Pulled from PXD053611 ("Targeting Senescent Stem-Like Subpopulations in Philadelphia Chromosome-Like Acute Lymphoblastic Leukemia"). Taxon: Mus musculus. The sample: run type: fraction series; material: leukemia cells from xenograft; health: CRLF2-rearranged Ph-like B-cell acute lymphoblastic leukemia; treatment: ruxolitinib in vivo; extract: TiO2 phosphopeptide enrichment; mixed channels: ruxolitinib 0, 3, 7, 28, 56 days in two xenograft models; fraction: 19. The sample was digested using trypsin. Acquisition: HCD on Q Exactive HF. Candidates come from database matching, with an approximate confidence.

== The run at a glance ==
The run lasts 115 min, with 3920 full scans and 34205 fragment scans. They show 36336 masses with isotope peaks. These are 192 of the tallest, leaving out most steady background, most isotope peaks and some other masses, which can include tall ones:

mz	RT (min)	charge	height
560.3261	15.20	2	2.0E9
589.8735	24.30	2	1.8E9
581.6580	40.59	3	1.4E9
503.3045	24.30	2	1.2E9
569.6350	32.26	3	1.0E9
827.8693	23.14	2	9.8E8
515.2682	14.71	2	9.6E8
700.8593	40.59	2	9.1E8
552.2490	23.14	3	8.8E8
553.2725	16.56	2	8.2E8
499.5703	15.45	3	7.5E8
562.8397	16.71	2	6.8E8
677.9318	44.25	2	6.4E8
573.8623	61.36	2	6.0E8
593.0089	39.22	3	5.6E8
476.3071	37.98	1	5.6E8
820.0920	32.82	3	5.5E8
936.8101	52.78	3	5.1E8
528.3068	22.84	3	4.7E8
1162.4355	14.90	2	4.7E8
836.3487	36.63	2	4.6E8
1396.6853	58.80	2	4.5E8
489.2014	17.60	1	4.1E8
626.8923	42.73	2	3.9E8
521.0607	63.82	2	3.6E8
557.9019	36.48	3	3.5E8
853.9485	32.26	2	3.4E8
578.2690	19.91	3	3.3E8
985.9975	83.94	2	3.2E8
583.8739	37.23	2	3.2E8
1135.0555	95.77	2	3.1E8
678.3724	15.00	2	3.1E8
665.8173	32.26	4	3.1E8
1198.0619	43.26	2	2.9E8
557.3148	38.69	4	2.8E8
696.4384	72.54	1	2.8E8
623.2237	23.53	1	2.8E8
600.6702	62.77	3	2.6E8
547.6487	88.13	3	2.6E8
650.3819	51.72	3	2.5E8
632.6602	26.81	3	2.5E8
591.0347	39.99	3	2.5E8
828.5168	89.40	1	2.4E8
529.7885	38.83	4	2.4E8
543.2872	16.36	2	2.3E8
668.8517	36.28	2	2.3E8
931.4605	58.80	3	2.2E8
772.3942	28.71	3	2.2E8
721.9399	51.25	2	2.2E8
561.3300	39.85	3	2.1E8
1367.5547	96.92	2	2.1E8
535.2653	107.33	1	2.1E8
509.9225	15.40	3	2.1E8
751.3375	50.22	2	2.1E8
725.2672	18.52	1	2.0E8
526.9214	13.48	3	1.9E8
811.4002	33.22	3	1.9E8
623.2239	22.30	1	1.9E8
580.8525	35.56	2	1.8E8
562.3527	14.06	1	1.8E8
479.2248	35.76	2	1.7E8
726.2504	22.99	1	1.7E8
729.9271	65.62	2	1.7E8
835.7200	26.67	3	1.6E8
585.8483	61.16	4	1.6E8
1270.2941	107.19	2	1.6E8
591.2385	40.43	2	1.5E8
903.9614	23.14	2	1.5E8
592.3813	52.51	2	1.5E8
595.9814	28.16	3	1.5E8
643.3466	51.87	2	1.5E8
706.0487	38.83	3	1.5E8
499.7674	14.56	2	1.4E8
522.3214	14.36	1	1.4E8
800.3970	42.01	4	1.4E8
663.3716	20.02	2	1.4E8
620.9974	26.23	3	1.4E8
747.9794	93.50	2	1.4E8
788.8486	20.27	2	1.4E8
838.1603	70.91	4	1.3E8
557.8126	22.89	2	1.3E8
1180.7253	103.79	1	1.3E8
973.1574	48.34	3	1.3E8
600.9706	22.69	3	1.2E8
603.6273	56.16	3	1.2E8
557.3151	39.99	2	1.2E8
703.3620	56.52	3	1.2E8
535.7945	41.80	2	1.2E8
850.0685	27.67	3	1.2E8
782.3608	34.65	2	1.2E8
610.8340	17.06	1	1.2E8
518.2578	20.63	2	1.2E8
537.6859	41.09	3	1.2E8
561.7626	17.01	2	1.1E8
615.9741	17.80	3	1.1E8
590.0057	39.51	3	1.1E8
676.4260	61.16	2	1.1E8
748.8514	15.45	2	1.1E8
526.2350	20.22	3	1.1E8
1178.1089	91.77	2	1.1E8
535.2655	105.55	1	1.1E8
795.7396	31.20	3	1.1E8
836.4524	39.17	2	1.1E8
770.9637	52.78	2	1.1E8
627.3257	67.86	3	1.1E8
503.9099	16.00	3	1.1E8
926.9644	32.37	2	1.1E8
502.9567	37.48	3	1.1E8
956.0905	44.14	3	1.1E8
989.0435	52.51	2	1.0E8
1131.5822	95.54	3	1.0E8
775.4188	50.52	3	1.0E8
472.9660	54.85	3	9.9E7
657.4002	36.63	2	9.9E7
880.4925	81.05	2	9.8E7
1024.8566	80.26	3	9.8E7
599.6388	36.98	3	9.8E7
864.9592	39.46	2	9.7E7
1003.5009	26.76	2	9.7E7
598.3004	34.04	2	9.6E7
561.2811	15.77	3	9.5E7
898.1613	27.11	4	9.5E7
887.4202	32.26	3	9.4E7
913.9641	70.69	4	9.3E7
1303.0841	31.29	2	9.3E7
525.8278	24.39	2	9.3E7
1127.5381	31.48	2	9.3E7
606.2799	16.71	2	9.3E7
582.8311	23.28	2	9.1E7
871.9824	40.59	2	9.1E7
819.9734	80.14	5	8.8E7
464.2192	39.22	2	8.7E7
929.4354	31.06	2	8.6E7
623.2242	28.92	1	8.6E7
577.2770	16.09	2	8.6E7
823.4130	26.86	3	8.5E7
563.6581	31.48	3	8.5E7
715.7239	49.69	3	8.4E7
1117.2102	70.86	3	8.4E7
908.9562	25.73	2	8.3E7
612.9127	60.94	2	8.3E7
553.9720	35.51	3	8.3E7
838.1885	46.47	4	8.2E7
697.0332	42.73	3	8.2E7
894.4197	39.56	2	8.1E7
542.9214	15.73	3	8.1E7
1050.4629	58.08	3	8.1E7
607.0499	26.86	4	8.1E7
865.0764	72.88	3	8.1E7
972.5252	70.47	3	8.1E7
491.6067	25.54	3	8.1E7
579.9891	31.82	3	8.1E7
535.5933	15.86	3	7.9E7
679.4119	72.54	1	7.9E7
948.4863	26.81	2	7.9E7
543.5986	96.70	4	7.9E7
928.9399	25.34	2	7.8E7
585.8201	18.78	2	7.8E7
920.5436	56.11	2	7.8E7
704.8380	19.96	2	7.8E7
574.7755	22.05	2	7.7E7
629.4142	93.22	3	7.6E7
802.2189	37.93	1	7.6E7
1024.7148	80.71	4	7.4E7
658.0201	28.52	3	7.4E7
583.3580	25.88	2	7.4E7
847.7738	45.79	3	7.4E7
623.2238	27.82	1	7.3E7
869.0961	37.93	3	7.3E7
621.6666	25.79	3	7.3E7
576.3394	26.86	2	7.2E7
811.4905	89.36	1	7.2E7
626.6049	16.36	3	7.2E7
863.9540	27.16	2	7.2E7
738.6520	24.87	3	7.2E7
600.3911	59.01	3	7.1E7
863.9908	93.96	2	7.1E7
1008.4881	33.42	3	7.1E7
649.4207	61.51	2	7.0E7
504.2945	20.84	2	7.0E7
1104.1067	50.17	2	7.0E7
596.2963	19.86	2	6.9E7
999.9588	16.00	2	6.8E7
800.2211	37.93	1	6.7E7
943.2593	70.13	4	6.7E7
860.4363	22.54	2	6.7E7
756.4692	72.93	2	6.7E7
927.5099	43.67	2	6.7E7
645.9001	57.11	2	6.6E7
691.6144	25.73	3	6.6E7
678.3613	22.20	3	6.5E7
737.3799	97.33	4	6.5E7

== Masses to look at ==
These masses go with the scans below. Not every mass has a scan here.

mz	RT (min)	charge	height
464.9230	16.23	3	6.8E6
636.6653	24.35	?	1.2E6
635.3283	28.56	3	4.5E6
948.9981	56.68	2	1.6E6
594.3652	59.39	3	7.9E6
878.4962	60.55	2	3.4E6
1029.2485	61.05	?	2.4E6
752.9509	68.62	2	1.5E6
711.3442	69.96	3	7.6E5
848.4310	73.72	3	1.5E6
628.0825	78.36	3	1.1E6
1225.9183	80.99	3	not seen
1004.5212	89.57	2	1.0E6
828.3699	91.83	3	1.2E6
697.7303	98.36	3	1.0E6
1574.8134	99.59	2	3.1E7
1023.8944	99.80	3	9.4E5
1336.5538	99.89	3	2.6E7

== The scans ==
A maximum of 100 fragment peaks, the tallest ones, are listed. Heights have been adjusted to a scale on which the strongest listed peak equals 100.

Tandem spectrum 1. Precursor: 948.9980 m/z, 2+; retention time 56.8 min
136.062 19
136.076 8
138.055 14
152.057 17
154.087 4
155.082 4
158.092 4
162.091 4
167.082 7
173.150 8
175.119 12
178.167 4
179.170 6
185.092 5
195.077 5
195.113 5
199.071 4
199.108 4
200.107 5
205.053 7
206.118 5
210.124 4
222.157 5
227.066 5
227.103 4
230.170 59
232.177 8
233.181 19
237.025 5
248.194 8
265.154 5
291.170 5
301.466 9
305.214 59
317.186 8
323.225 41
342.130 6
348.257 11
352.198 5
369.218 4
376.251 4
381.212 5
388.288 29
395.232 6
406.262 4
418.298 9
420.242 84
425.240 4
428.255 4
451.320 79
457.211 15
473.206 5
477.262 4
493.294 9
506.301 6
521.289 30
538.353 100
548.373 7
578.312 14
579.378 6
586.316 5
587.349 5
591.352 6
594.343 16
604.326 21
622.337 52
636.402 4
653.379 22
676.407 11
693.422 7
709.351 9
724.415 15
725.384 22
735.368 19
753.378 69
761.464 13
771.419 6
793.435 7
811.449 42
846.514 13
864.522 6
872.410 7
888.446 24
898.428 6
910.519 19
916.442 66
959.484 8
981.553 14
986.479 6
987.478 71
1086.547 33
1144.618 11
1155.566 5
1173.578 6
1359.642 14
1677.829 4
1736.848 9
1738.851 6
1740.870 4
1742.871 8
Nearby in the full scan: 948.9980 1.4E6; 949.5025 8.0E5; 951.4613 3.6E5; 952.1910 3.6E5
Matched peaks: 451.320 = y1 +K[TMTpro], 538.353 = y2 +S, 653.379 = y3 +D, 724.415 = y4 +A, 811.449 = y5 +S, 910.519 = y6 +V, 981.553 = y7 +A, 1144.618 = y8 +Y, 420.242 = b1 +[TMTpro]-D, 521.289 = b2 +T, 622.337 = b3 +T, 753.378 = b4 +M, 916.442 = b5 +Y, 987.478 = b6 +A, 1086.547 = b7 +V, 1173.578 = b8 +S, 1359.642 = b10 +AD, 793.435 = y5-H2O, 604.326 = b3-H2O, 735.368 = b4-H2O, 898.428 = b5-H2O, 1155.566 = b8-H2O, 493.294 = a2, 594.343 = a3, 725.384 = a4, 888.446 = a5, 959.484 = a6, 136.076 = Y immonium, 305.214 = cleaved tag
Leading candidate: [TMTpro]-DTTMYAVSADSK[TMTpro] (99%)

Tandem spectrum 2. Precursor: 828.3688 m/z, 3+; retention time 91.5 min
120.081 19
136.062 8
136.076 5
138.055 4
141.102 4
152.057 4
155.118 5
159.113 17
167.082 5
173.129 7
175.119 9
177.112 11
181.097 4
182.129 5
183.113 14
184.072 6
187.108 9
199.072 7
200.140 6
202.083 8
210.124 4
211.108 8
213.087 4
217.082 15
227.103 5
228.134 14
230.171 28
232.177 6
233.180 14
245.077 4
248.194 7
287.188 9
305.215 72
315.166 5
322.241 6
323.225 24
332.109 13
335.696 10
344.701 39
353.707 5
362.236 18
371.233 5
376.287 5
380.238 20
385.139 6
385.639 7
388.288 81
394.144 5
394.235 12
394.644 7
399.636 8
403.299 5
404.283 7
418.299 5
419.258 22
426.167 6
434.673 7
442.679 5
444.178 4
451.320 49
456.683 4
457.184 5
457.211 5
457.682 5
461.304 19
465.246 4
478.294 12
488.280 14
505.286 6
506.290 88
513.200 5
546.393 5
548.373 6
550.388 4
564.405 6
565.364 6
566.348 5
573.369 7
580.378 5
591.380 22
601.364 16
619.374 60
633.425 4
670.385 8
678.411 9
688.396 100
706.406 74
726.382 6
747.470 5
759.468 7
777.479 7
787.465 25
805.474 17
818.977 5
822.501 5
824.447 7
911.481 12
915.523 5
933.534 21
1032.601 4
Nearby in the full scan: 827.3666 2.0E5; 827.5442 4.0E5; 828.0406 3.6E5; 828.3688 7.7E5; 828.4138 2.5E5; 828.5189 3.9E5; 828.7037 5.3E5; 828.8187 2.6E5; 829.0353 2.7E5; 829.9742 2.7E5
Matched peaks: none
Leading candidate: none found

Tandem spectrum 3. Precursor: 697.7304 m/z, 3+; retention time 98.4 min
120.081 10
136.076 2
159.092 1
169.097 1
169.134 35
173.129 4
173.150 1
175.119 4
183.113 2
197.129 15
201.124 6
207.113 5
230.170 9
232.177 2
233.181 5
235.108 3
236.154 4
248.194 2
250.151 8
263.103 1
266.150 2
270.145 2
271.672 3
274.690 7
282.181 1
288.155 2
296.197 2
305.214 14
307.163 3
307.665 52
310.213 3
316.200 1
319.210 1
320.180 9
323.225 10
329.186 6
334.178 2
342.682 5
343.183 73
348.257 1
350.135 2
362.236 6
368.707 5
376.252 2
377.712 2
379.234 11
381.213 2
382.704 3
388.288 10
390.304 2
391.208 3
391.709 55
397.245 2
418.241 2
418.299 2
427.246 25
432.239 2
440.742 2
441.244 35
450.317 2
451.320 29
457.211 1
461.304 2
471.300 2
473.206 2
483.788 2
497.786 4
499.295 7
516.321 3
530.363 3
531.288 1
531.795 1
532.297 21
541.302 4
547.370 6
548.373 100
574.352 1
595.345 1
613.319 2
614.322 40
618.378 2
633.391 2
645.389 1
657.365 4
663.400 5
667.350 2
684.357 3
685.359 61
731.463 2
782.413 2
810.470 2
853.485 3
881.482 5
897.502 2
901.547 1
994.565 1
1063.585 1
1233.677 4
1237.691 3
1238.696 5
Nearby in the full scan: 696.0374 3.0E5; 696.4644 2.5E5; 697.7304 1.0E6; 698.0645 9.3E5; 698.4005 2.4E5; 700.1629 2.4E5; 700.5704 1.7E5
Matched peaks: 451.320 = y1 +K[TMTpro], 548.373 = y2 +P, 274.690 = y2^2+, 663.400 = y3 +D, 810.470 = y4 +F, 897.502 = y5 +S, 362.236 = b1 +[TMTpro]-G, 499.295 = b2 +H, 250.151 = b2^2+, 614.322 = b3 +D, 307.665 = b3^2+, 685.359 = b4 +A, 343.183 = b4^2+, 782.413 = b5 +P, 391.709 = b5^2+, 881.482 = b6 +V, 441.244 = b6^2+, 994.565 = b7 +L, 497.786 = b7^2+, 541.302 = b8^2+ +S, 530.363 = y2-H2O, 645.389 = y3-H2O, 440.742 = y5-NH3^2+, 667.350 = b4-H2O, 334.178 = b4-H2O^2+, 382.704 = b5-H2O^2+, 432.239 = b6-H2O^2+, 1063.585 = b8-H2O, 532.297 = b8-H2O^2+, 471.300 = a2, 657.365 = a4, 853.485 = a6, 169.097 = int. AP, 169.134 = int. PV-CO, 173.129 = int. LS-CO, 183.113 = int. LS-H2O, 197.129 = int. PV, 201.124 = int. LS, 207.113 = int. SF-CO, 235.108 = int. SF, 263.103 = int. FD, 270.145 = int. SLS-H2O, 288.155 = int. SLS, 310.213 = int. PVL, 350.135 = int. SFD, 397.245 = int. PVLS, 120.081 = F immonium, 305.214 = cleaved tag
Leading candidate: [TMTpro]-GHDAPVLSLSFDPK[TMTpro] (99%)

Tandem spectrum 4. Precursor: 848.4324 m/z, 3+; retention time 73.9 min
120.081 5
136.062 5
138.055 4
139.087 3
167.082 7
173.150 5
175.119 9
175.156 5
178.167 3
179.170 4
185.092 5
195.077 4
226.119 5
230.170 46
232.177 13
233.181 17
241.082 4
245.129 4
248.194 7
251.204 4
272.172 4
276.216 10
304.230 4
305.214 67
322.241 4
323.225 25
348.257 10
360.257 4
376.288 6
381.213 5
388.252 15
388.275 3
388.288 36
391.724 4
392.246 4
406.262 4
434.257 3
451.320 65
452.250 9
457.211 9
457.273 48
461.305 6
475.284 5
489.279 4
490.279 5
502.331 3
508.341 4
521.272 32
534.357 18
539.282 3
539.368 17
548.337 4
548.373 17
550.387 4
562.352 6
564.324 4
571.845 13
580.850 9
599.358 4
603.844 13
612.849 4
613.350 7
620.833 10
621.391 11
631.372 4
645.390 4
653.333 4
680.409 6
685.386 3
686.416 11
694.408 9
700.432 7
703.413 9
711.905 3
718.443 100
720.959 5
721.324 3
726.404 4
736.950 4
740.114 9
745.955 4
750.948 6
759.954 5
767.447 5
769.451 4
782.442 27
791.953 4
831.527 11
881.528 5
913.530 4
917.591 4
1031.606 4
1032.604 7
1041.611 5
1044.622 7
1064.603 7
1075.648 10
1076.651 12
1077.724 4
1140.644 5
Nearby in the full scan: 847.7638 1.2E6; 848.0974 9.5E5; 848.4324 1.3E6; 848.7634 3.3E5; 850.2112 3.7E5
Matched peaks: none
Leading candidate: not identified

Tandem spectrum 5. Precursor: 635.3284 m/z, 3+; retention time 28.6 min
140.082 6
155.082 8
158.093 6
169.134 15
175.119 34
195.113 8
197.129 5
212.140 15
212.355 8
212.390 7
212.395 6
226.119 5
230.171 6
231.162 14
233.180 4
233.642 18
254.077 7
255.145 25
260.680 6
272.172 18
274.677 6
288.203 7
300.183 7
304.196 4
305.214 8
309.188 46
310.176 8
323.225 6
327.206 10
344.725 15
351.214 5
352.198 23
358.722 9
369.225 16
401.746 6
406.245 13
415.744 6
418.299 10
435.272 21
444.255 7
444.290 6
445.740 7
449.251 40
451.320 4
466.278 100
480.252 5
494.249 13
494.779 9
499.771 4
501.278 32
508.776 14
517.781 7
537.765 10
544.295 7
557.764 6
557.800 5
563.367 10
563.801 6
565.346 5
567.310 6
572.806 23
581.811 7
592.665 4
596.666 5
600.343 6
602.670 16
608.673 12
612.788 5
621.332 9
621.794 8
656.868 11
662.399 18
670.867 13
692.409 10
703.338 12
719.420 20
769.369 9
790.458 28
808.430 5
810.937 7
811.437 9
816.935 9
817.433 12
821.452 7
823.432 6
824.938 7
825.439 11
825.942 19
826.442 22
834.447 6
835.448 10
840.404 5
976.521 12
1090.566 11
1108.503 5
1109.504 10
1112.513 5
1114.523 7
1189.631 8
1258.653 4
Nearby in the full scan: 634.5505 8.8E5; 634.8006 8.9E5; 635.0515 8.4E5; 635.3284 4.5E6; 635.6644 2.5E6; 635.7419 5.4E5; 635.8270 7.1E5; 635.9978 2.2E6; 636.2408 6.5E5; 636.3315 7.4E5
Matched peaks: 175.119 = y1 +R, 272.172 = y2 +P, 369.225 = y3 +P, 466.278 = y4 +P, 233.642 = y4^2+, 565.346 = y5 +V, 662.399 = y6 +P, 719.420 = y7 +G, 790.458 = y8 +A, 976.521 = y10 +GE, 1090.566 = y11 +N, 1189.631 = y12 +V, 231.162 = b1^2+ +[TMTpro]-R, 274.677 = b2^2+ +S, 1114.523 = b7, 557.764 = b7^2+, 621.794 = b9^2+ +AG, 158.093 = y1-NH3, 255.145 = y2-NH3, 351.214 = y3-H2O, 352.198 = y3-NH3, 449.251 = y4-NH3, 480.252 = y10-NH3^2+, 1258.653 = y13-H3PO4, 309.188 = b3-H3PO4^2+, 358.722 = b4-H3PO4^2+, 415.744 = b5-H3PO4^2+, 444.255 = b6-H3PO4^2+, 508.776 = b7-H3PO4^2+, 544.295 = b8-H3PO4^2+, 572.806 = b9-H3PO4^2+, 612.788 = b9-H2O^2+, 621.332 = b10-H3PO4^2+, 670.867 = b11-H3PO4^2+, 602.670 = precursor-H3PO4^3+, 155.082 = int. GP, 169.134 = int. PV-CO, 195.113 = int. PP, 197.129 = int. PV, 226.119 = int. AGP, 305.214 = cleaved tag
Leading candidate: [TMTpro]-RSS[Phospho]VNGEAGPVPPPR (95%)

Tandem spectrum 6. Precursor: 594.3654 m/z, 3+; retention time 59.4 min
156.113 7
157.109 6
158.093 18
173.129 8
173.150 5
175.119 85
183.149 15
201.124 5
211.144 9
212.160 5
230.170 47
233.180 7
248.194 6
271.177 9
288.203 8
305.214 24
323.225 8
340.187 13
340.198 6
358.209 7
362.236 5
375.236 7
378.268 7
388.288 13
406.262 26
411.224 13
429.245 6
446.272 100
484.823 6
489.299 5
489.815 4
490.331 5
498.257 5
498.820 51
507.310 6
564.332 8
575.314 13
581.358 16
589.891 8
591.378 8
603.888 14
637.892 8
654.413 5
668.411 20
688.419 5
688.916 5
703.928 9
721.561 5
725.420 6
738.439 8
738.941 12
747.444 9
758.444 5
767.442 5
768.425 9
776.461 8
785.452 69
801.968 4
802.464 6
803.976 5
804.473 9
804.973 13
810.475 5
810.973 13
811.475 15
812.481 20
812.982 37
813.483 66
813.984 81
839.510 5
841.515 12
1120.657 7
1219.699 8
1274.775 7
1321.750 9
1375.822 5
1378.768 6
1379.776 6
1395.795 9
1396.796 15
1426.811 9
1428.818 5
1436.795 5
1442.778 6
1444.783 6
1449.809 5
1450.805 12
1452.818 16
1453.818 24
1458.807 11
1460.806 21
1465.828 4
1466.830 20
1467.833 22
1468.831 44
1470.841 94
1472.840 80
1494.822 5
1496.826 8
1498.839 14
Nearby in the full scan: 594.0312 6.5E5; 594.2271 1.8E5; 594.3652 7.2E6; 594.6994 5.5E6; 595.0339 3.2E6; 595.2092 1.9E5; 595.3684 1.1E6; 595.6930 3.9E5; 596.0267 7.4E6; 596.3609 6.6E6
Matched peaks: 175.119 = y1 +R, 288.203 = y2 +I, 375.236 = y3 +S, 446.272 = y4 +A, 575.314 = y5 +E, 785.452 = y7 +PI, 1274.775 = y9 +GK[TMTpro], 637.892 = y9^2+, 1375.822 = y10 +T, 688.419 = y10^2+, 406.262 = b1 +[TMTpro]-T, 507.310 = b2 +T, 564.332 = b3 +G, 498.820 = b4^2+ +K[TMTpro], 603.888 = b6^2+ +PI, 668.411 = b7^2+ +E, 703.928 = b8^2+ +A, 747.444 = b9^2+ +S, 157.109 = y1-H2O, 158.093 = y1-NH3, 271.177 = y2-NH3, 358.209 = y3-NH3, 429.245 = y4-NH3, 767.442 = y7-H2O, 768.425 = y7-NH3, 489.299 = b2-H2O, 489.815 = b4-H2O^2+, 738.439 = b9-H2O^2+, 378.268 = a1, 340.187 = int. PIE, 411.224 = int. PIEA, 498.257 = int. PIEAS, 591.378 = int. TGK[TMTpro], 305.214 = cleaved tag, 688.916 = y10^2+ iso1, 738.941 = b9-H2O^2+ iso1
Leading candidate: [TMTpro]-TTGK[TMTpro]PIEASIR (99%)

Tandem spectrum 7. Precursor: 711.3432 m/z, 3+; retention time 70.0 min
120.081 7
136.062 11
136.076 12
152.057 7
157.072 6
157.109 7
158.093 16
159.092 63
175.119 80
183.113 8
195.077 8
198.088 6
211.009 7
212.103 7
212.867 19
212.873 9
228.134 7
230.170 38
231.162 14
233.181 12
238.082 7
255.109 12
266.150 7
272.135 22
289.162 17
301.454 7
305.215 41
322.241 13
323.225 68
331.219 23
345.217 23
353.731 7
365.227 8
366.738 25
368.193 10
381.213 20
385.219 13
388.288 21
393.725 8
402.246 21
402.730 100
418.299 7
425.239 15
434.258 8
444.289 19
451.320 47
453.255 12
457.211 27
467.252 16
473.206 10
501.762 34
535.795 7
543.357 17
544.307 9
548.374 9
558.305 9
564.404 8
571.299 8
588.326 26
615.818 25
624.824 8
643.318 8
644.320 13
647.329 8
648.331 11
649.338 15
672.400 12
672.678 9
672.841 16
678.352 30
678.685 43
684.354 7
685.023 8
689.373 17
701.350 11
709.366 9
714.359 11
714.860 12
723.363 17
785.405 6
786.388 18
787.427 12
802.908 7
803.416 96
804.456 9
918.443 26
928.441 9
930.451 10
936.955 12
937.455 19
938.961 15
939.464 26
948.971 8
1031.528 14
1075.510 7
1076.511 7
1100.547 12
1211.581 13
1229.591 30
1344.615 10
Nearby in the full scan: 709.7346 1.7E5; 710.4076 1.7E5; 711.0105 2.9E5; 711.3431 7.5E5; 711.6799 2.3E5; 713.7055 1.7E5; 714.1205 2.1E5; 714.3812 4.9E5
Matched peaks: 175.119 = y1 +R, 289.162 = y2 +N, 402.246 = y3 +L, 588.326 = y4 +W, 689.373 = y5 +T, 803.416 = y6 +N, 918.443 = y7 +D, 1031.528 = y8 +L, 231.162 = b1^2+ +[TMTpro]-R, 345.217 = b3^2+ +VE, 804.456 = b4 +D, 402.730 = b4^2+, 467.252 = b5^2+ +E, 157.109 = y1-H2O, 158.093 = y1-NH3, 272.135 = y2-NH3, 385.219 = y3-NH3, 571.299 = y4-NH3, 785.405 = y6-H2O, 786.388 = y6-NH3, 1100.547 = y9-H3PO4, 1229.591 = y10-H3PO4, 1344.615 = y11-H3PO4, 543.357 = b2-NH3, 672.400 = b3-NH3, 787.427 = b4-NH3, 393.725 = b4-H2O^2+, 501.762 = b6-H3PO4^2+, 558.305 = b7-H3PO4^2+, 615.818 = b8-H3PO4^2+, 672.841 = b9-H3PO4^2+, 723.363 = b10-H3PO4^2+, 678.352 = precursor-H3PO4^3+, 228.134 = int. LN, 159.092 = W immonium, 305.215 = cleaved tag, 678.685 = precursor-H3PO4^3+ iso1
Leading candidate: [TMTpro]-RVEDES[Phospho]LDNTWLNR with an M+1 precursor (99%)

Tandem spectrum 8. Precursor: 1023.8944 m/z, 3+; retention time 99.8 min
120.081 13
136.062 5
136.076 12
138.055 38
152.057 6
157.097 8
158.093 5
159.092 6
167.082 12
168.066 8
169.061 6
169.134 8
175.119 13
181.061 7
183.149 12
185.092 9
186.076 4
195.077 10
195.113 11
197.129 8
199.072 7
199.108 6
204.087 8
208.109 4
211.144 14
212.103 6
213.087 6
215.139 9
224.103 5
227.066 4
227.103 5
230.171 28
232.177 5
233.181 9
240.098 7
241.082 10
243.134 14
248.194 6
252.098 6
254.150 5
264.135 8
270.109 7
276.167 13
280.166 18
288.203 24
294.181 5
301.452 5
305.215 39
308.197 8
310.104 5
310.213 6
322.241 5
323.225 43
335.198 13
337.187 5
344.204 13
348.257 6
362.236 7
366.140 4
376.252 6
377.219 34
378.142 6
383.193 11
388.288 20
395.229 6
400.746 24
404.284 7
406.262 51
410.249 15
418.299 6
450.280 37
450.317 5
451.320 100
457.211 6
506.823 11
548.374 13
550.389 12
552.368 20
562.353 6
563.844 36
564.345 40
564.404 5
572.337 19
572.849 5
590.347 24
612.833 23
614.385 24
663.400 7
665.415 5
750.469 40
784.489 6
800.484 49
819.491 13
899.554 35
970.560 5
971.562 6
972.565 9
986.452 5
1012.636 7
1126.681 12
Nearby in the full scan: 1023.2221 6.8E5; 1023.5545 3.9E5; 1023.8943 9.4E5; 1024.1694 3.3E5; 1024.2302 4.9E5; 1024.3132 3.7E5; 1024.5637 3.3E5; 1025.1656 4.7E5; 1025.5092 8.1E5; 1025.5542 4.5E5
Matched peaks: 451.320 = y1 +K[TMTpro], 552.368 = y2 +T, 750.469 = y4 +PT, 612.833 = y8^2+, 406.262 = b1 +[TMTpro]-T, 590.347 = b3 +PS, 800.484 = b5 +PL, 819.491 = y5-H3PO4, 410.249 = y5-H3PO4^2+, 1126.681 = y8-H3PO4, 563.844 = y8-H3PO4^2+, 572.337 = b3-H2O, 562.353 = a3, 308.197 = int. PPL, 378.142 = int. PLS[Phospho], 395.229 = int. PSPL, 305.215 = cleaved tag, 564.345 = y8-H3PO4^2+ iso1
Leading candidate: [TMTpro]-TPSPLALEDTVELSSPPLS[Phospho]PTTK[TMTpro] with an M+1 precursor (90%)

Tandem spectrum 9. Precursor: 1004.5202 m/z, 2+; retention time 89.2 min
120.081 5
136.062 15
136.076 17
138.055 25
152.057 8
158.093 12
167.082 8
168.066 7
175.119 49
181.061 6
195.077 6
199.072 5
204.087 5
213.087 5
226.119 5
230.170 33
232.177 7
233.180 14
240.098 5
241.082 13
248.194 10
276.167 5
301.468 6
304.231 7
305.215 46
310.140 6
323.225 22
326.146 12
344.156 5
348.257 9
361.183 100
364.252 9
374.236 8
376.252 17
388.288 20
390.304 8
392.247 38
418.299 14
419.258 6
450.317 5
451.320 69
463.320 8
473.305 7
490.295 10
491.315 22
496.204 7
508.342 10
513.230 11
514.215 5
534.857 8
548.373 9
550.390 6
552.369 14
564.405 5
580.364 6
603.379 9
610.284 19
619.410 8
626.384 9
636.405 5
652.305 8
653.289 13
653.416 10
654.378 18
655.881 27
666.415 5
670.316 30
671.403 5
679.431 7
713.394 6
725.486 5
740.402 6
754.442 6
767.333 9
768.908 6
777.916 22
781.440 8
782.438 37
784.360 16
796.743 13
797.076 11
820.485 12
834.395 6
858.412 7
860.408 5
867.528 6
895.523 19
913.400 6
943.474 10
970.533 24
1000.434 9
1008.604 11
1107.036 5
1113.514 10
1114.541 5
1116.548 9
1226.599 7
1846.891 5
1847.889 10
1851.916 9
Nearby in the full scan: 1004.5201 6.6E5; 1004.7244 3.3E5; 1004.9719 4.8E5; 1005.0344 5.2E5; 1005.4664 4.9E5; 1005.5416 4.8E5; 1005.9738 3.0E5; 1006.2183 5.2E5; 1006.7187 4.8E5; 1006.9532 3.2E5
Matched peaks: 175.119 = y1 +R, 361.183 = y3 +GE, 670.316 = y6 +PPD, 784.360 = y7 +N, 913.400 = y8 +E, 1000.434 = y9 +S, 1113.514 = y10 +L, 1226.599 = y11 +L, 392.247 = b1 +[TMTpro]-S, 491.315 = b2 +V, 654.378 = b3 +Y, 782.438 = b4 +Q, 895.523 = b5 +L, 1008.604 = b6 +L, 158.093 = y1-NH3, 344.156 = y3-NH3, 652.305 = y6-H2O, 653.289 = y6-NH3, 767.333 = y7-NH3, 473.305 = b2-H2O, 364.252 = a1, 463.320 = a2, 626.384 = a3, 754.442 = a4, 867.528 = a5, 310.140 = int. PPD, 496.204 = int. PPDGE, 136.076 = Y immonium, 305.215 = cleaved tag
Leading candidate: [TMTpro]-SVYQLLSENPPDGER (99%)

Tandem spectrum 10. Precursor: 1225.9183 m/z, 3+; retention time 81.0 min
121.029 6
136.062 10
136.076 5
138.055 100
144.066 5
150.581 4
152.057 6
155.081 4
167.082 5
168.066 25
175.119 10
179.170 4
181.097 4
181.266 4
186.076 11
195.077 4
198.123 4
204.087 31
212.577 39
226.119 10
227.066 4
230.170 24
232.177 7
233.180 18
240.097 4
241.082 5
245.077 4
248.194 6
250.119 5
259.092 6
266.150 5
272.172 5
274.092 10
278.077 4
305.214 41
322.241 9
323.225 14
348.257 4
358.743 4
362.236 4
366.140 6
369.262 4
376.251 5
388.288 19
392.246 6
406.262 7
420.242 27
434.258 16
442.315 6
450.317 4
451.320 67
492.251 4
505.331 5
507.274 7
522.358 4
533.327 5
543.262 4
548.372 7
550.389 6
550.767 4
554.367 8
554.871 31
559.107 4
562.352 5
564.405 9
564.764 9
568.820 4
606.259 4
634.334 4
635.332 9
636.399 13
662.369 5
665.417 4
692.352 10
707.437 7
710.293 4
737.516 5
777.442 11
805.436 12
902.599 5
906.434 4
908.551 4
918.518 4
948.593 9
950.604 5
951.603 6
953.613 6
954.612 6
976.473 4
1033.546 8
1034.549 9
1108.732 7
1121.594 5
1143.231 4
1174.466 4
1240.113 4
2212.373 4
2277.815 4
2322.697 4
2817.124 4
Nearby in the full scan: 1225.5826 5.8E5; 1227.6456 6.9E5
Matched peaks: 451.320 = y1 +K[TMTpro], 636.399 = y3 +GQ, 707.437 = y4 +A, 420.242 = b1 +[TMTpro]-D, 507.274 = b2 +S, 635.332 = b3 +Q, 692.352 = b4 +G, 805.436 = b5 +L, 918.518 = b6 +L, 1033.546 = b7 +D, 562.352 = y2-NH3, 392.246 = a1, 777.442 = a5, 305.214 = cleaved tag, 1034.549 = b7 iso1
Leading candidate: [TMTpro]-DSQGLLDSSLM[Oxidation]ASGTASRSEDEES[Phospho]LAGQK[TMTpro] with an M+2 precursor (35%); alternatively [TMTpro]-DSQGLLDS[Phospho]SLM[Oxidation]ASGTASRSEDEESLAGQK[TMTpro] with an M+2 precursor (25%); alternatively [TMTpro]-DSQGLLDSS[Phospho]LM[Oxidation]ASGTASRSEDEESLAGQK[TMTpro] with an M+2 precursor (15%); alternatively [TMTpro]-DSQGLLDSSLM[Oxidation]ASGTASRS[Phospho]EDEESLAGQK[TMTpro] with an M+2 precursor (5%); alternatively something else (20%)
Same sequence; the site is what is uncertain.

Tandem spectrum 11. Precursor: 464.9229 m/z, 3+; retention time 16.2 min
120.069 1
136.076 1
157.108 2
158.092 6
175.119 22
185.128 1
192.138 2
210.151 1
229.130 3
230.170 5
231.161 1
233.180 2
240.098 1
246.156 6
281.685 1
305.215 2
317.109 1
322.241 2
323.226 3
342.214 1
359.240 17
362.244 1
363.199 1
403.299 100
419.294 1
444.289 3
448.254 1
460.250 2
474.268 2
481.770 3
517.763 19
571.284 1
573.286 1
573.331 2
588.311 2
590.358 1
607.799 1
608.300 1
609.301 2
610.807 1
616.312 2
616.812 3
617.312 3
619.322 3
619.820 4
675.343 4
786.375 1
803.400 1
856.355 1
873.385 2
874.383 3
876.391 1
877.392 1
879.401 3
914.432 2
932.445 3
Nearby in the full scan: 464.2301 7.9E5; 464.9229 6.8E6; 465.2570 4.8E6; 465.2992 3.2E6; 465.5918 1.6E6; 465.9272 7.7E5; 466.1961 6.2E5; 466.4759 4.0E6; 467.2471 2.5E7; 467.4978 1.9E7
Matched peaks: 175.119 = y1 +R, 246.156 = y2 +A, 359.240 = y3 +I, 474.268 = y4 +D, 588.311 = y5 +N, 675.343 = y6 +S, 803.400 = y7 +Q, 932.445 = y8 +E, 231.161 = b1^2+ +[TMTpro]-R, 590.358 = b2 +E, 460.250 = b5^2+ +QSN, 517.763 = b6^2+ +D, 157.108 = y1-H2O, 158.092 = y1-NH3, 229.130 = y2-NH3, 342.214 = y3-NH3, 571.284 = y5-NH3, 786.375 = y7-NH3, 914.432 = y8-H2O, 573.331 = b2-NH3, 317.109 = int. SND, 305.215 = cleaved tag
Leading candidate: [TMTpro]-REQSNDIAR (99%)

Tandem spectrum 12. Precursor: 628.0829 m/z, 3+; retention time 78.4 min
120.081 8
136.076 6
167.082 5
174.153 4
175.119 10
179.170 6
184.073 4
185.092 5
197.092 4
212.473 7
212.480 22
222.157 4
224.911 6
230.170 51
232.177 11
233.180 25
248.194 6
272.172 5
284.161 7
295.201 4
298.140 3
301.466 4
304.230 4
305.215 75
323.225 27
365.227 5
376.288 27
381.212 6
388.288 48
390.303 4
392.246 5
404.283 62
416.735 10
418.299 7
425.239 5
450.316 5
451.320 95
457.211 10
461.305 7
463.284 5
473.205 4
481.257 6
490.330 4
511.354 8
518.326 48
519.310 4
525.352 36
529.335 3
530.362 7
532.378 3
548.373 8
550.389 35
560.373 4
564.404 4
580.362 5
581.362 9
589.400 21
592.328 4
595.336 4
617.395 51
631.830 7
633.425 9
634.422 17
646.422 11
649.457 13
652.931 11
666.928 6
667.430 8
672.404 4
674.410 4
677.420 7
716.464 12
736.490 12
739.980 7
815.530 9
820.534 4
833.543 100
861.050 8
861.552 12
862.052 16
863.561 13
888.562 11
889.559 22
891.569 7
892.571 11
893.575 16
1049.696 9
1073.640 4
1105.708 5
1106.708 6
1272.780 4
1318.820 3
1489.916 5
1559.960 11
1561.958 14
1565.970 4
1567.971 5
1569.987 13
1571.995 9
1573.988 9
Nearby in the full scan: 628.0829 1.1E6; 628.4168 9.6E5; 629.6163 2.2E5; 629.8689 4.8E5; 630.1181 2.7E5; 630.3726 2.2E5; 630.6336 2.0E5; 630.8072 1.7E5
Matched peaks: 451.320 = y1 +K[TMTpro], 550.389 = y2 +V, 649.457 = y3 +V, 736.490 = y4 +S, 833.543 = y5 +P, 633.425 = y6^2+ +K[TMTpro], 739.980 = y8^2+ +NV, 404.283 = b1 +[TMTpro]-V, 518.326 = b2 +N, 617.395 = b3 +V, 1049.696 = b4 +K[TMTpro], 525.352 = b4^2+, 666.928 = b7^2+ +PSV, 716.464 = b8^2+ +V, 532.378 = y2-H2O, 815.530 = y5-H2O, 376.288 = a1, 490.330 = a2, 589.400 = a3, 167.082 = int. PS-H2O, 185.092 = int. PS, 284.161 = int. PSV, 530.362 = int. K[TMTpro]P, 646.422 = int. NVK[TMTpro], 305.215 = cleaved tag, 667.430 = b7^2+ iso1
Leading candidate: [TMTpro]-VNVK[TMTpro]PSVVK[TMTpro] (99%)

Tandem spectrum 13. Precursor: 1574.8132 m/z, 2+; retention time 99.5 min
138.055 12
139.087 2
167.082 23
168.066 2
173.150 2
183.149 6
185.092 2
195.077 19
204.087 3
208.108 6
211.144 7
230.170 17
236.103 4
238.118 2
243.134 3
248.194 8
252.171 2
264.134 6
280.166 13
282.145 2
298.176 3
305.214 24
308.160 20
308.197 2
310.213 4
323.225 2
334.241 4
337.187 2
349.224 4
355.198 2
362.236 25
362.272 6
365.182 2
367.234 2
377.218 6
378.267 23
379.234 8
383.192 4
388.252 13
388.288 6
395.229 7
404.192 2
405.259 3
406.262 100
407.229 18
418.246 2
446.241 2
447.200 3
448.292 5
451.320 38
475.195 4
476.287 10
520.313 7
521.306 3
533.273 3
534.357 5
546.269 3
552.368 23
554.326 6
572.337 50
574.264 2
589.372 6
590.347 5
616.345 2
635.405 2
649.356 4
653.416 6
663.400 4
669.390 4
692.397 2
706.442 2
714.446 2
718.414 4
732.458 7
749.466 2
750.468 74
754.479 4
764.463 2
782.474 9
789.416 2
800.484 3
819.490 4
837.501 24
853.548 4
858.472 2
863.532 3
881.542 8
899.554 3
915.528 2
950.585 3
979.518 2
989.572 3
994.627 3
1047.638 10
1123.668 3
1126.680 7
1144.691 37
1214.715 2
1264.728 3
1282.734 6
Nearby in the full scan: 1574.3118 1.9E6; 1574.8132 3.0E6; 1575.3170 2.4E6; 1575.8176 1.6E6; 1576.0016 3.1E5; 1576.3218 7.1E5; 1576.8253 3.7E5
Matched peaks: 451.320 = y1 +K[TMTpro], 552.368 = y2 +T, 653.416 = y3 +T, 750.468 = y4 +P, 837.501 = y5 +S, 950.585 = y6 +L, 1047.638 = y7 +P, 1144.691 = y8 +P, 406.262 = b1 +[TMTpro]-T, 590.347 = b3 +PS, 800.484 = b5 +PL, 534.357 = y2-H2O, 635.405 = y3-H2O, 732.458 = y4-H2O, 819.490 = y5-H2O, 1126.680 = y8-H2O, 572.337 = b3-H2O, 669.390 = b4-H2O, 782.474 = b5-H2O, 378.267 = a1, 167.082 = int. PS-H2O, 183.149 = int. PL-CO, 185.092 = int. PS, 211.144 = int. PL, 243.134 = int. LE, 264.134 = int. PSP-H2O, 280.166 = int. SPL-H2O, 282.145 = int. PSP, 298.176 = int. SPL, 308.197 = int. PPL, 395.229 = int. PSPL, 475.195 = int. S[Phospho]PPL, 305.214 = cleaved tag
Leading candidate: [TMTpro]-TPSPLALEDT[Phospho]VELSS[Phospho]PPLSPTTK[TMTpro] (45%); alternatively [TMTpro]-TPS[Phospho]PLALEDTVELSS[Phospho]PPLSPTTK[TMTpro] (20%); alternatively [TMTpro]-TPSPLALEDTVELS[Phospho]S[Phospho]PPLSPTTK[TMTpro] (15%); alternatively something else (20%)
Same sequence; the site is what is uncertain.

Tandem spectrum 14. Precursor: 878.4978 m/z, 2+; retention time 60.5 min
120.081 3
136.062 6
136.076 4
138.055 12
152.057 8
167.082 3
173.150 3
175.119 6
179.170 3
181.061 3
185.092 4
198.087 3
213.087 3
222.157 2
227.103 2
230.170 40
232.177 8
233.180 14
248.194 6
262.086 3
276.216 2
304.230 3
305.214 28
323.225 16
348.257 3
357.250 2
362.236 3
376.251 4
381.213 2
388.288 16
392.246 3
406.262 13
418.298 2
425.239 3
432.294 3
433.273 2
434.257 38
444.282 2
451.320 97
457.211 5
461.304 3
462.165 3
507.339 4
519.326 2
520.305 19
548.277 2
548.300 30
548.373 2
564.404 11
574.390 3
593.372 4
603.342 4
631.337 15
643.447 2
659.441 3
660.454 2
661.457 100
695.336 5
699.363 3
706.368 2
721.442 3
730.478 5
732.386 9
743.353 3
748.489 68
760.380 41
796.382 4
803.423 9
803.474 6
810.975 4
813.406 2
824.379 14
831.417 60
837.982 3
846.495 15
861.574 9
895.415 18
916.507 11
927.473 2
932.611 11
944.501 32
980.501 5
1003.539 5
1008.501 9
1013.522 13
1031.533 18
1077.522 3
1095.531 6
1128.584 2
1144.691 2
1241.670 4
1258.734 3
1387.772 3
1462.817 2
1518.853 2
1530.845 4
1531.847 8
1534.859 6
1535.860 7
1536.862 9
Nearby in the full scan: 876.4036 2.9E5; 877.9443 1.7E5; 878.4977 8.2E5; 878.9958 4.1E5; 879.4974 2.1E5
Matched peaks: 451.320 = y1 +K[TMTpro], 564.404 = y2 +L, 661.457 = y3 +P, 748.489 = y4 +S, 861.574 = y5 +I, 932.611 = y6 +A, 434.257 = b1 +[TMTpro]-E, 548.300 = b2 +N, 695.336 = b3 +M[Oxidation], 824.379 = b4 +E, 895.415 = b5 +A, 1008.501 = b6 +I, 1095.531 = b7 +S, 643.447 = y3-H2O, 730.478 = y4-H2O, 1144.691 = y8-CH4SO, 1258.734 = y9-CH4SO, 631.337 = b3-CH4SO, 760.380 = b4-CH4SO, 831.417 = b5-CH4SO, 944.501 = b6-CH4SO, 1031.533 = b7-CH4SO, 1077.522 = b7-H2O, 1128.584 = b8-CH4SO, 1241.670 = b9-CH4SO, 406.262 = a1, 520.305 = a2, 796.382 = a4, 980.501 = a6, 846.495 = precursor-CH4SO^2+, 167.082 = int. SP-H2O, 185.092 = int. SP, 262.086 = int. NM[Oxidation], 462.165 = int. NM[Oxidation]EA, 305.214 = cleaved tag
Leading candidate: [TMTpro]-ENM[Oxidation]EAISPLK[TMTpro] (99%)

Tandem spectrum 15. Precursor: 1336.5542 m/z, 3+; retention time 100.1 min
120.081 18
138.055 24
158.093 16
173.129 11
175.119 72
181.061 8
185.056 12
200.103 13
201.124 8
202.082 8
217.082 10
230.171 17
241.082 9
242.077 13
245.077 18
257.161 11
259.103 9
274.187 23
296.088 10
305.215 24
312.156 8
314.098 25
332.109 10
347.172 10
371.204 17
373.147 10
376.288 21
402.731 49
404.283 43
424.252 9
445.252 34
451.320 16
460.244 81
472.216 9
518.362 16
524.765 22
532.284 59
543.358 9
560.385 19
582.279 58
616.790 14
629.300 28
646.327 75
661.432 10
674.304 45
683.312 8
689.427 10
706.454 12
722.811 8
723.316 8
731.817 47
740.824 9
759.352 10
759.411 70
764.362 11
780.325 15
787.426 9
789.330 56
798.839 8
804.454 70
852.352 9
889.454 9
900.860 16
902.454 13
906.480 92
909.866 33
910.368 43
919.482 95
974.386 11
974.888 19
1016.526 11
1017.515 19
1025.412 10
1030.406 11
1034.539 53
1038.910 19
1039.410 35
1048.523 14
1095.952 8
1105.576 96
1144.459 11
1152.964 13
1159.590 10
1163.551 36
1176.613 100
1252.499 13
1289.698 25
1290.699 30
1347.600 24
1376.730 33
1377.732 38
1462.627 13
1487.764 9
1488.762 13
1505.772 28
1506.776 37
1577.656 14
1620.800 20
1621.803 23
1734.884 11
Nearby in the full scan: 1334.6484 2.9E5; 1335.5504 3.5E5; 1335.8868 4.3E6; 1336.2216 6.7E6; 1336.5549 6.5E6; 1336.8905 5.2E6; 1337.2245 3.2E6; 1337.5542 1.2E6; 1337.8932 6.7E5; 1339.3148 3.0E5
Matched peaks: 175.119 = y1 +R, 274.187 = y2 +V, 445.252 = y4 +GN, 532.284 = y5 +S, 646.327 = y6 +N, 759.411 = y7 +L, 906.480 = y8 +F, 1034.539 = y9 +Q, 1105.576 = y10 +A, 1176.613 = y11 +A, 1289.698 = y12 +L, 1376.730 = y13 +S, 1505.772 = y14 +E, 1620.800 = y15 +D, 404.283 = b1 +[TMTpro]-V, 560.385 = b2 +R, 689.427 = b3 +E, 804.454 = b4 +D, 402.731 = b4^2+, 919.482 = b5 +D, 460.244 = b5^2+, 1048.523 = b6 +E, 524.765 = b6^2+, 1163.551 = b7 +D, 582.279 = b7^2+, 158.093 = y1-NH3, 257.161 = y2-NH3, 371.204 = y3-NH3, 629.300 = y6-NH3, 889.454 = y8-NH3, 1016.526 = y9-H2O, 1017.515 = y9-NH3, 1159.590 = y11-NH3, 1487.764 = y14-H2O, 543.358 = b2-NH3, 787.426 = b4-NH3, 902.454 = b5-NH3, 616.790 = b8-H3PO4^2+, 1347.600 = b9-H3PO4, 674.304 = b9-H3PO4^2+, 1462.627 = b10-H3PO4, 731.817 = b10-H3PO4^2+, 1577.656 = b11-H3PO4, 789.330 = b11-H3PO4^2+, 376.288 = a1, 661.432 = a3, 173.129 = int. SL-CO, 200.103 = int. AQ, 201.124 = int. SL, 202.082 = int. NS, 217.082 = int. ES, 245.077 = int. ED, 259.103 = int. NSG, 314.098 = int. DES-H2O, 332.109 = int. DES, 347.172 = int. AQF, 373.147 = int. NSGN, 120.081 = F immonium, 305.215 = cleaved tag, 1290.699 = y12 iso1, 1377.732 = y13 iso1, 1488.762 = y14-H2O iso1, 1506.776 = y14 iso1, 1621.803 = y15 iso1
Leading candidate: [TMTpro]-VREDDEDS[Phospho]DDDGS[Phospho]DEEIDESLAAQFLNSGNVR with an M+2 precursor (99%)

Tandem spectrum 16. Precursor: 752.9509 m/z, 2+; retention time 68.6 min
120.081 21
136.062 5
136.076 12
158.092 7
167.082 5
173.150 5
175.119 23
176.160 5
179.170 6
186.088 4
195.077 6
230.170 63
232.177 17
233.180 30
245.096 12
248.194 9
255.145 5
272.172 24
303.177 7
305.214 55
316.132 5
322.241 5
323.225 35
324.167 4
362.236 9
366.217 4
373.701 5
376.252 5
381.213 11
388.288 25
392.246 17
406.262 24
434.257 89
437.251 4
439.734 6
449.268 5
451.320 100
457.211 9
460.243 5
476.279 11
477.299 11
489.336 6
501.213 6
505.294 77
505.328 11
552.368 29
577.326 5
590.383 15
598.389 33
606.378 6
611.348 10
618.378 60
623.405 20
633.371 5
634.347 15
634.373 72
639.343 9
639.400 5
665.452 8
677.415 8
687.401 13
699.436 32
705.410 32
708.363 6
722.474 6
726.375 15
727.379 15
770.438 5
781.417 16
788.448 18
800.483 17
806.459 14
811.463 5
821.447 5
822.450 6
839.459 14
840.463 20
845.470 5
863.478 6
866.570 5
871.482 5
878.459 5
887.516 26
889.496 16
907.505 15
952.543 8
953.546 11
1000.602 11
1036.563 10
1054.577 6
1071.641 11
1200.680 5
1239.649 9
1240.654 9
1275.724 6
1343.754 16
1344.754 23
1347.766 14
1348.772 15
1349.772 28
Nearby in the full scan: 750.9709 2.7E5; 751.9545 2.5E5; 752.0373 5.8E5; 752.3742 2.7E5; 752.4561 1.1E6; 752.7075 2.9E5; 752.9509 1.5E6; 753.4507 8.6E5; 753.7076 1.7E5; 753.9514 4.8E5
Matched peaks: 451.320 = y1 +K[TMTpro], 598.389 = y2 +F, 699.436 = y3 +T, 800.483 = y4 +T, 887.516 = y5 +S, 1000.602 = y6 +L, 1071.641 = y7 +A, 434.257 = b1 +[TMTpro]-E, 505.294 = b2 +A, 618.378 = b3 +L, 705.410 = b4 +S, 806.459 = b5 +T, 907.505 = b6 +T, 1054.577 = b7 +F, 687.401 = b4-H2O, 788.448 = b5-H2O, 889.496 = b6-H2O, 1036.563 = b7-H2O, 406.262 = a1, 477.299 = a2, 590.383 = a3, 677.415 = a4, 120.081 = F immonium, 305.214 = cleaved tag
Leading candidate: [TMTpro]-EALSTTFK[TMTpro] (99%)
Probably co-isolated: [TMTpro]-GNYSLITK[TMTpro], charge 2, m/z 752.46; its peaks: 476.279 = b2, 552.368 = y2, 639.343 = b3, 665.452 = y3, 726.375 = b4, 839.459 = b5, 952.543 = b6

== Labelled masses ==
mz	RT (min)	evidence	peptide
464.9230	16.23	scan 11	[TMTpro]-REQSNDIAR
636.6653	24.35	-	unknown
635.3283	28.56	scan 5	[TMTpro]-RSS[Phospho]VNGEAGPVPPPR
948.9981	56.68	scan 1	[TMTpro]-DTTMYAVSADSK[TMTpro]
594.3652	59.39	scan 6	[TMTpro]-TTGK[TMTpro]PIEASIR
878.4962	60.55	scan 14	[TMTpro]-ENM[Oxidation]EAISPLK[TMTpro]
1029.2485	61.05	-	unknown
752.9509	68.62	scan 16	[TMTpro]-EALSTTFK[TMTpro]
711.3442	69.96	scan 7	[TMTpro]-RVEDES[Phospho]LDNTWLNR with an M+1 precursor
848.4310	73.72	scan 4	unknown
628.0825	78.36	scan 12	[TMTpro]-VNVK[TMTpro]PSVVK[TMTpro]
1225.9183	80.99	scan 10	[TMTpro]-DSQGLLDSSLM[Oxidation]ASGTASRSEDEES[Phospho]LAGQK[TMTpro] with an M+2 precursor (only a guess)
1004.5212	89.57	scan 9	[TMTpro]-SVYQLLSENPPDGER
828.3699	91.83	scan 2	unknown
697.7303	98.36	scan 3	[TMTpro]-GHDAPVLSLSFDPK[TMTpro]
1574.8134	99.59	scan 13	[TMTpro]-TPSPLALEDT[Phospho]VELSS[Phospho]PPLSPTTK[TMTpro] (site uncertain)
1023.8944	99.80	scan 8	[TMTpro]-TPSPLALEDTVELSSPPLS[Phospho]PTTK[TMTpro] with an M+1 precursor
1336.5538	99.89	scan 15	[TMTpro]-VREDDEDS[Phospho]DDDGS[Phospho]DEEIDESLAAQFLNSGNVR with an M+2 precursor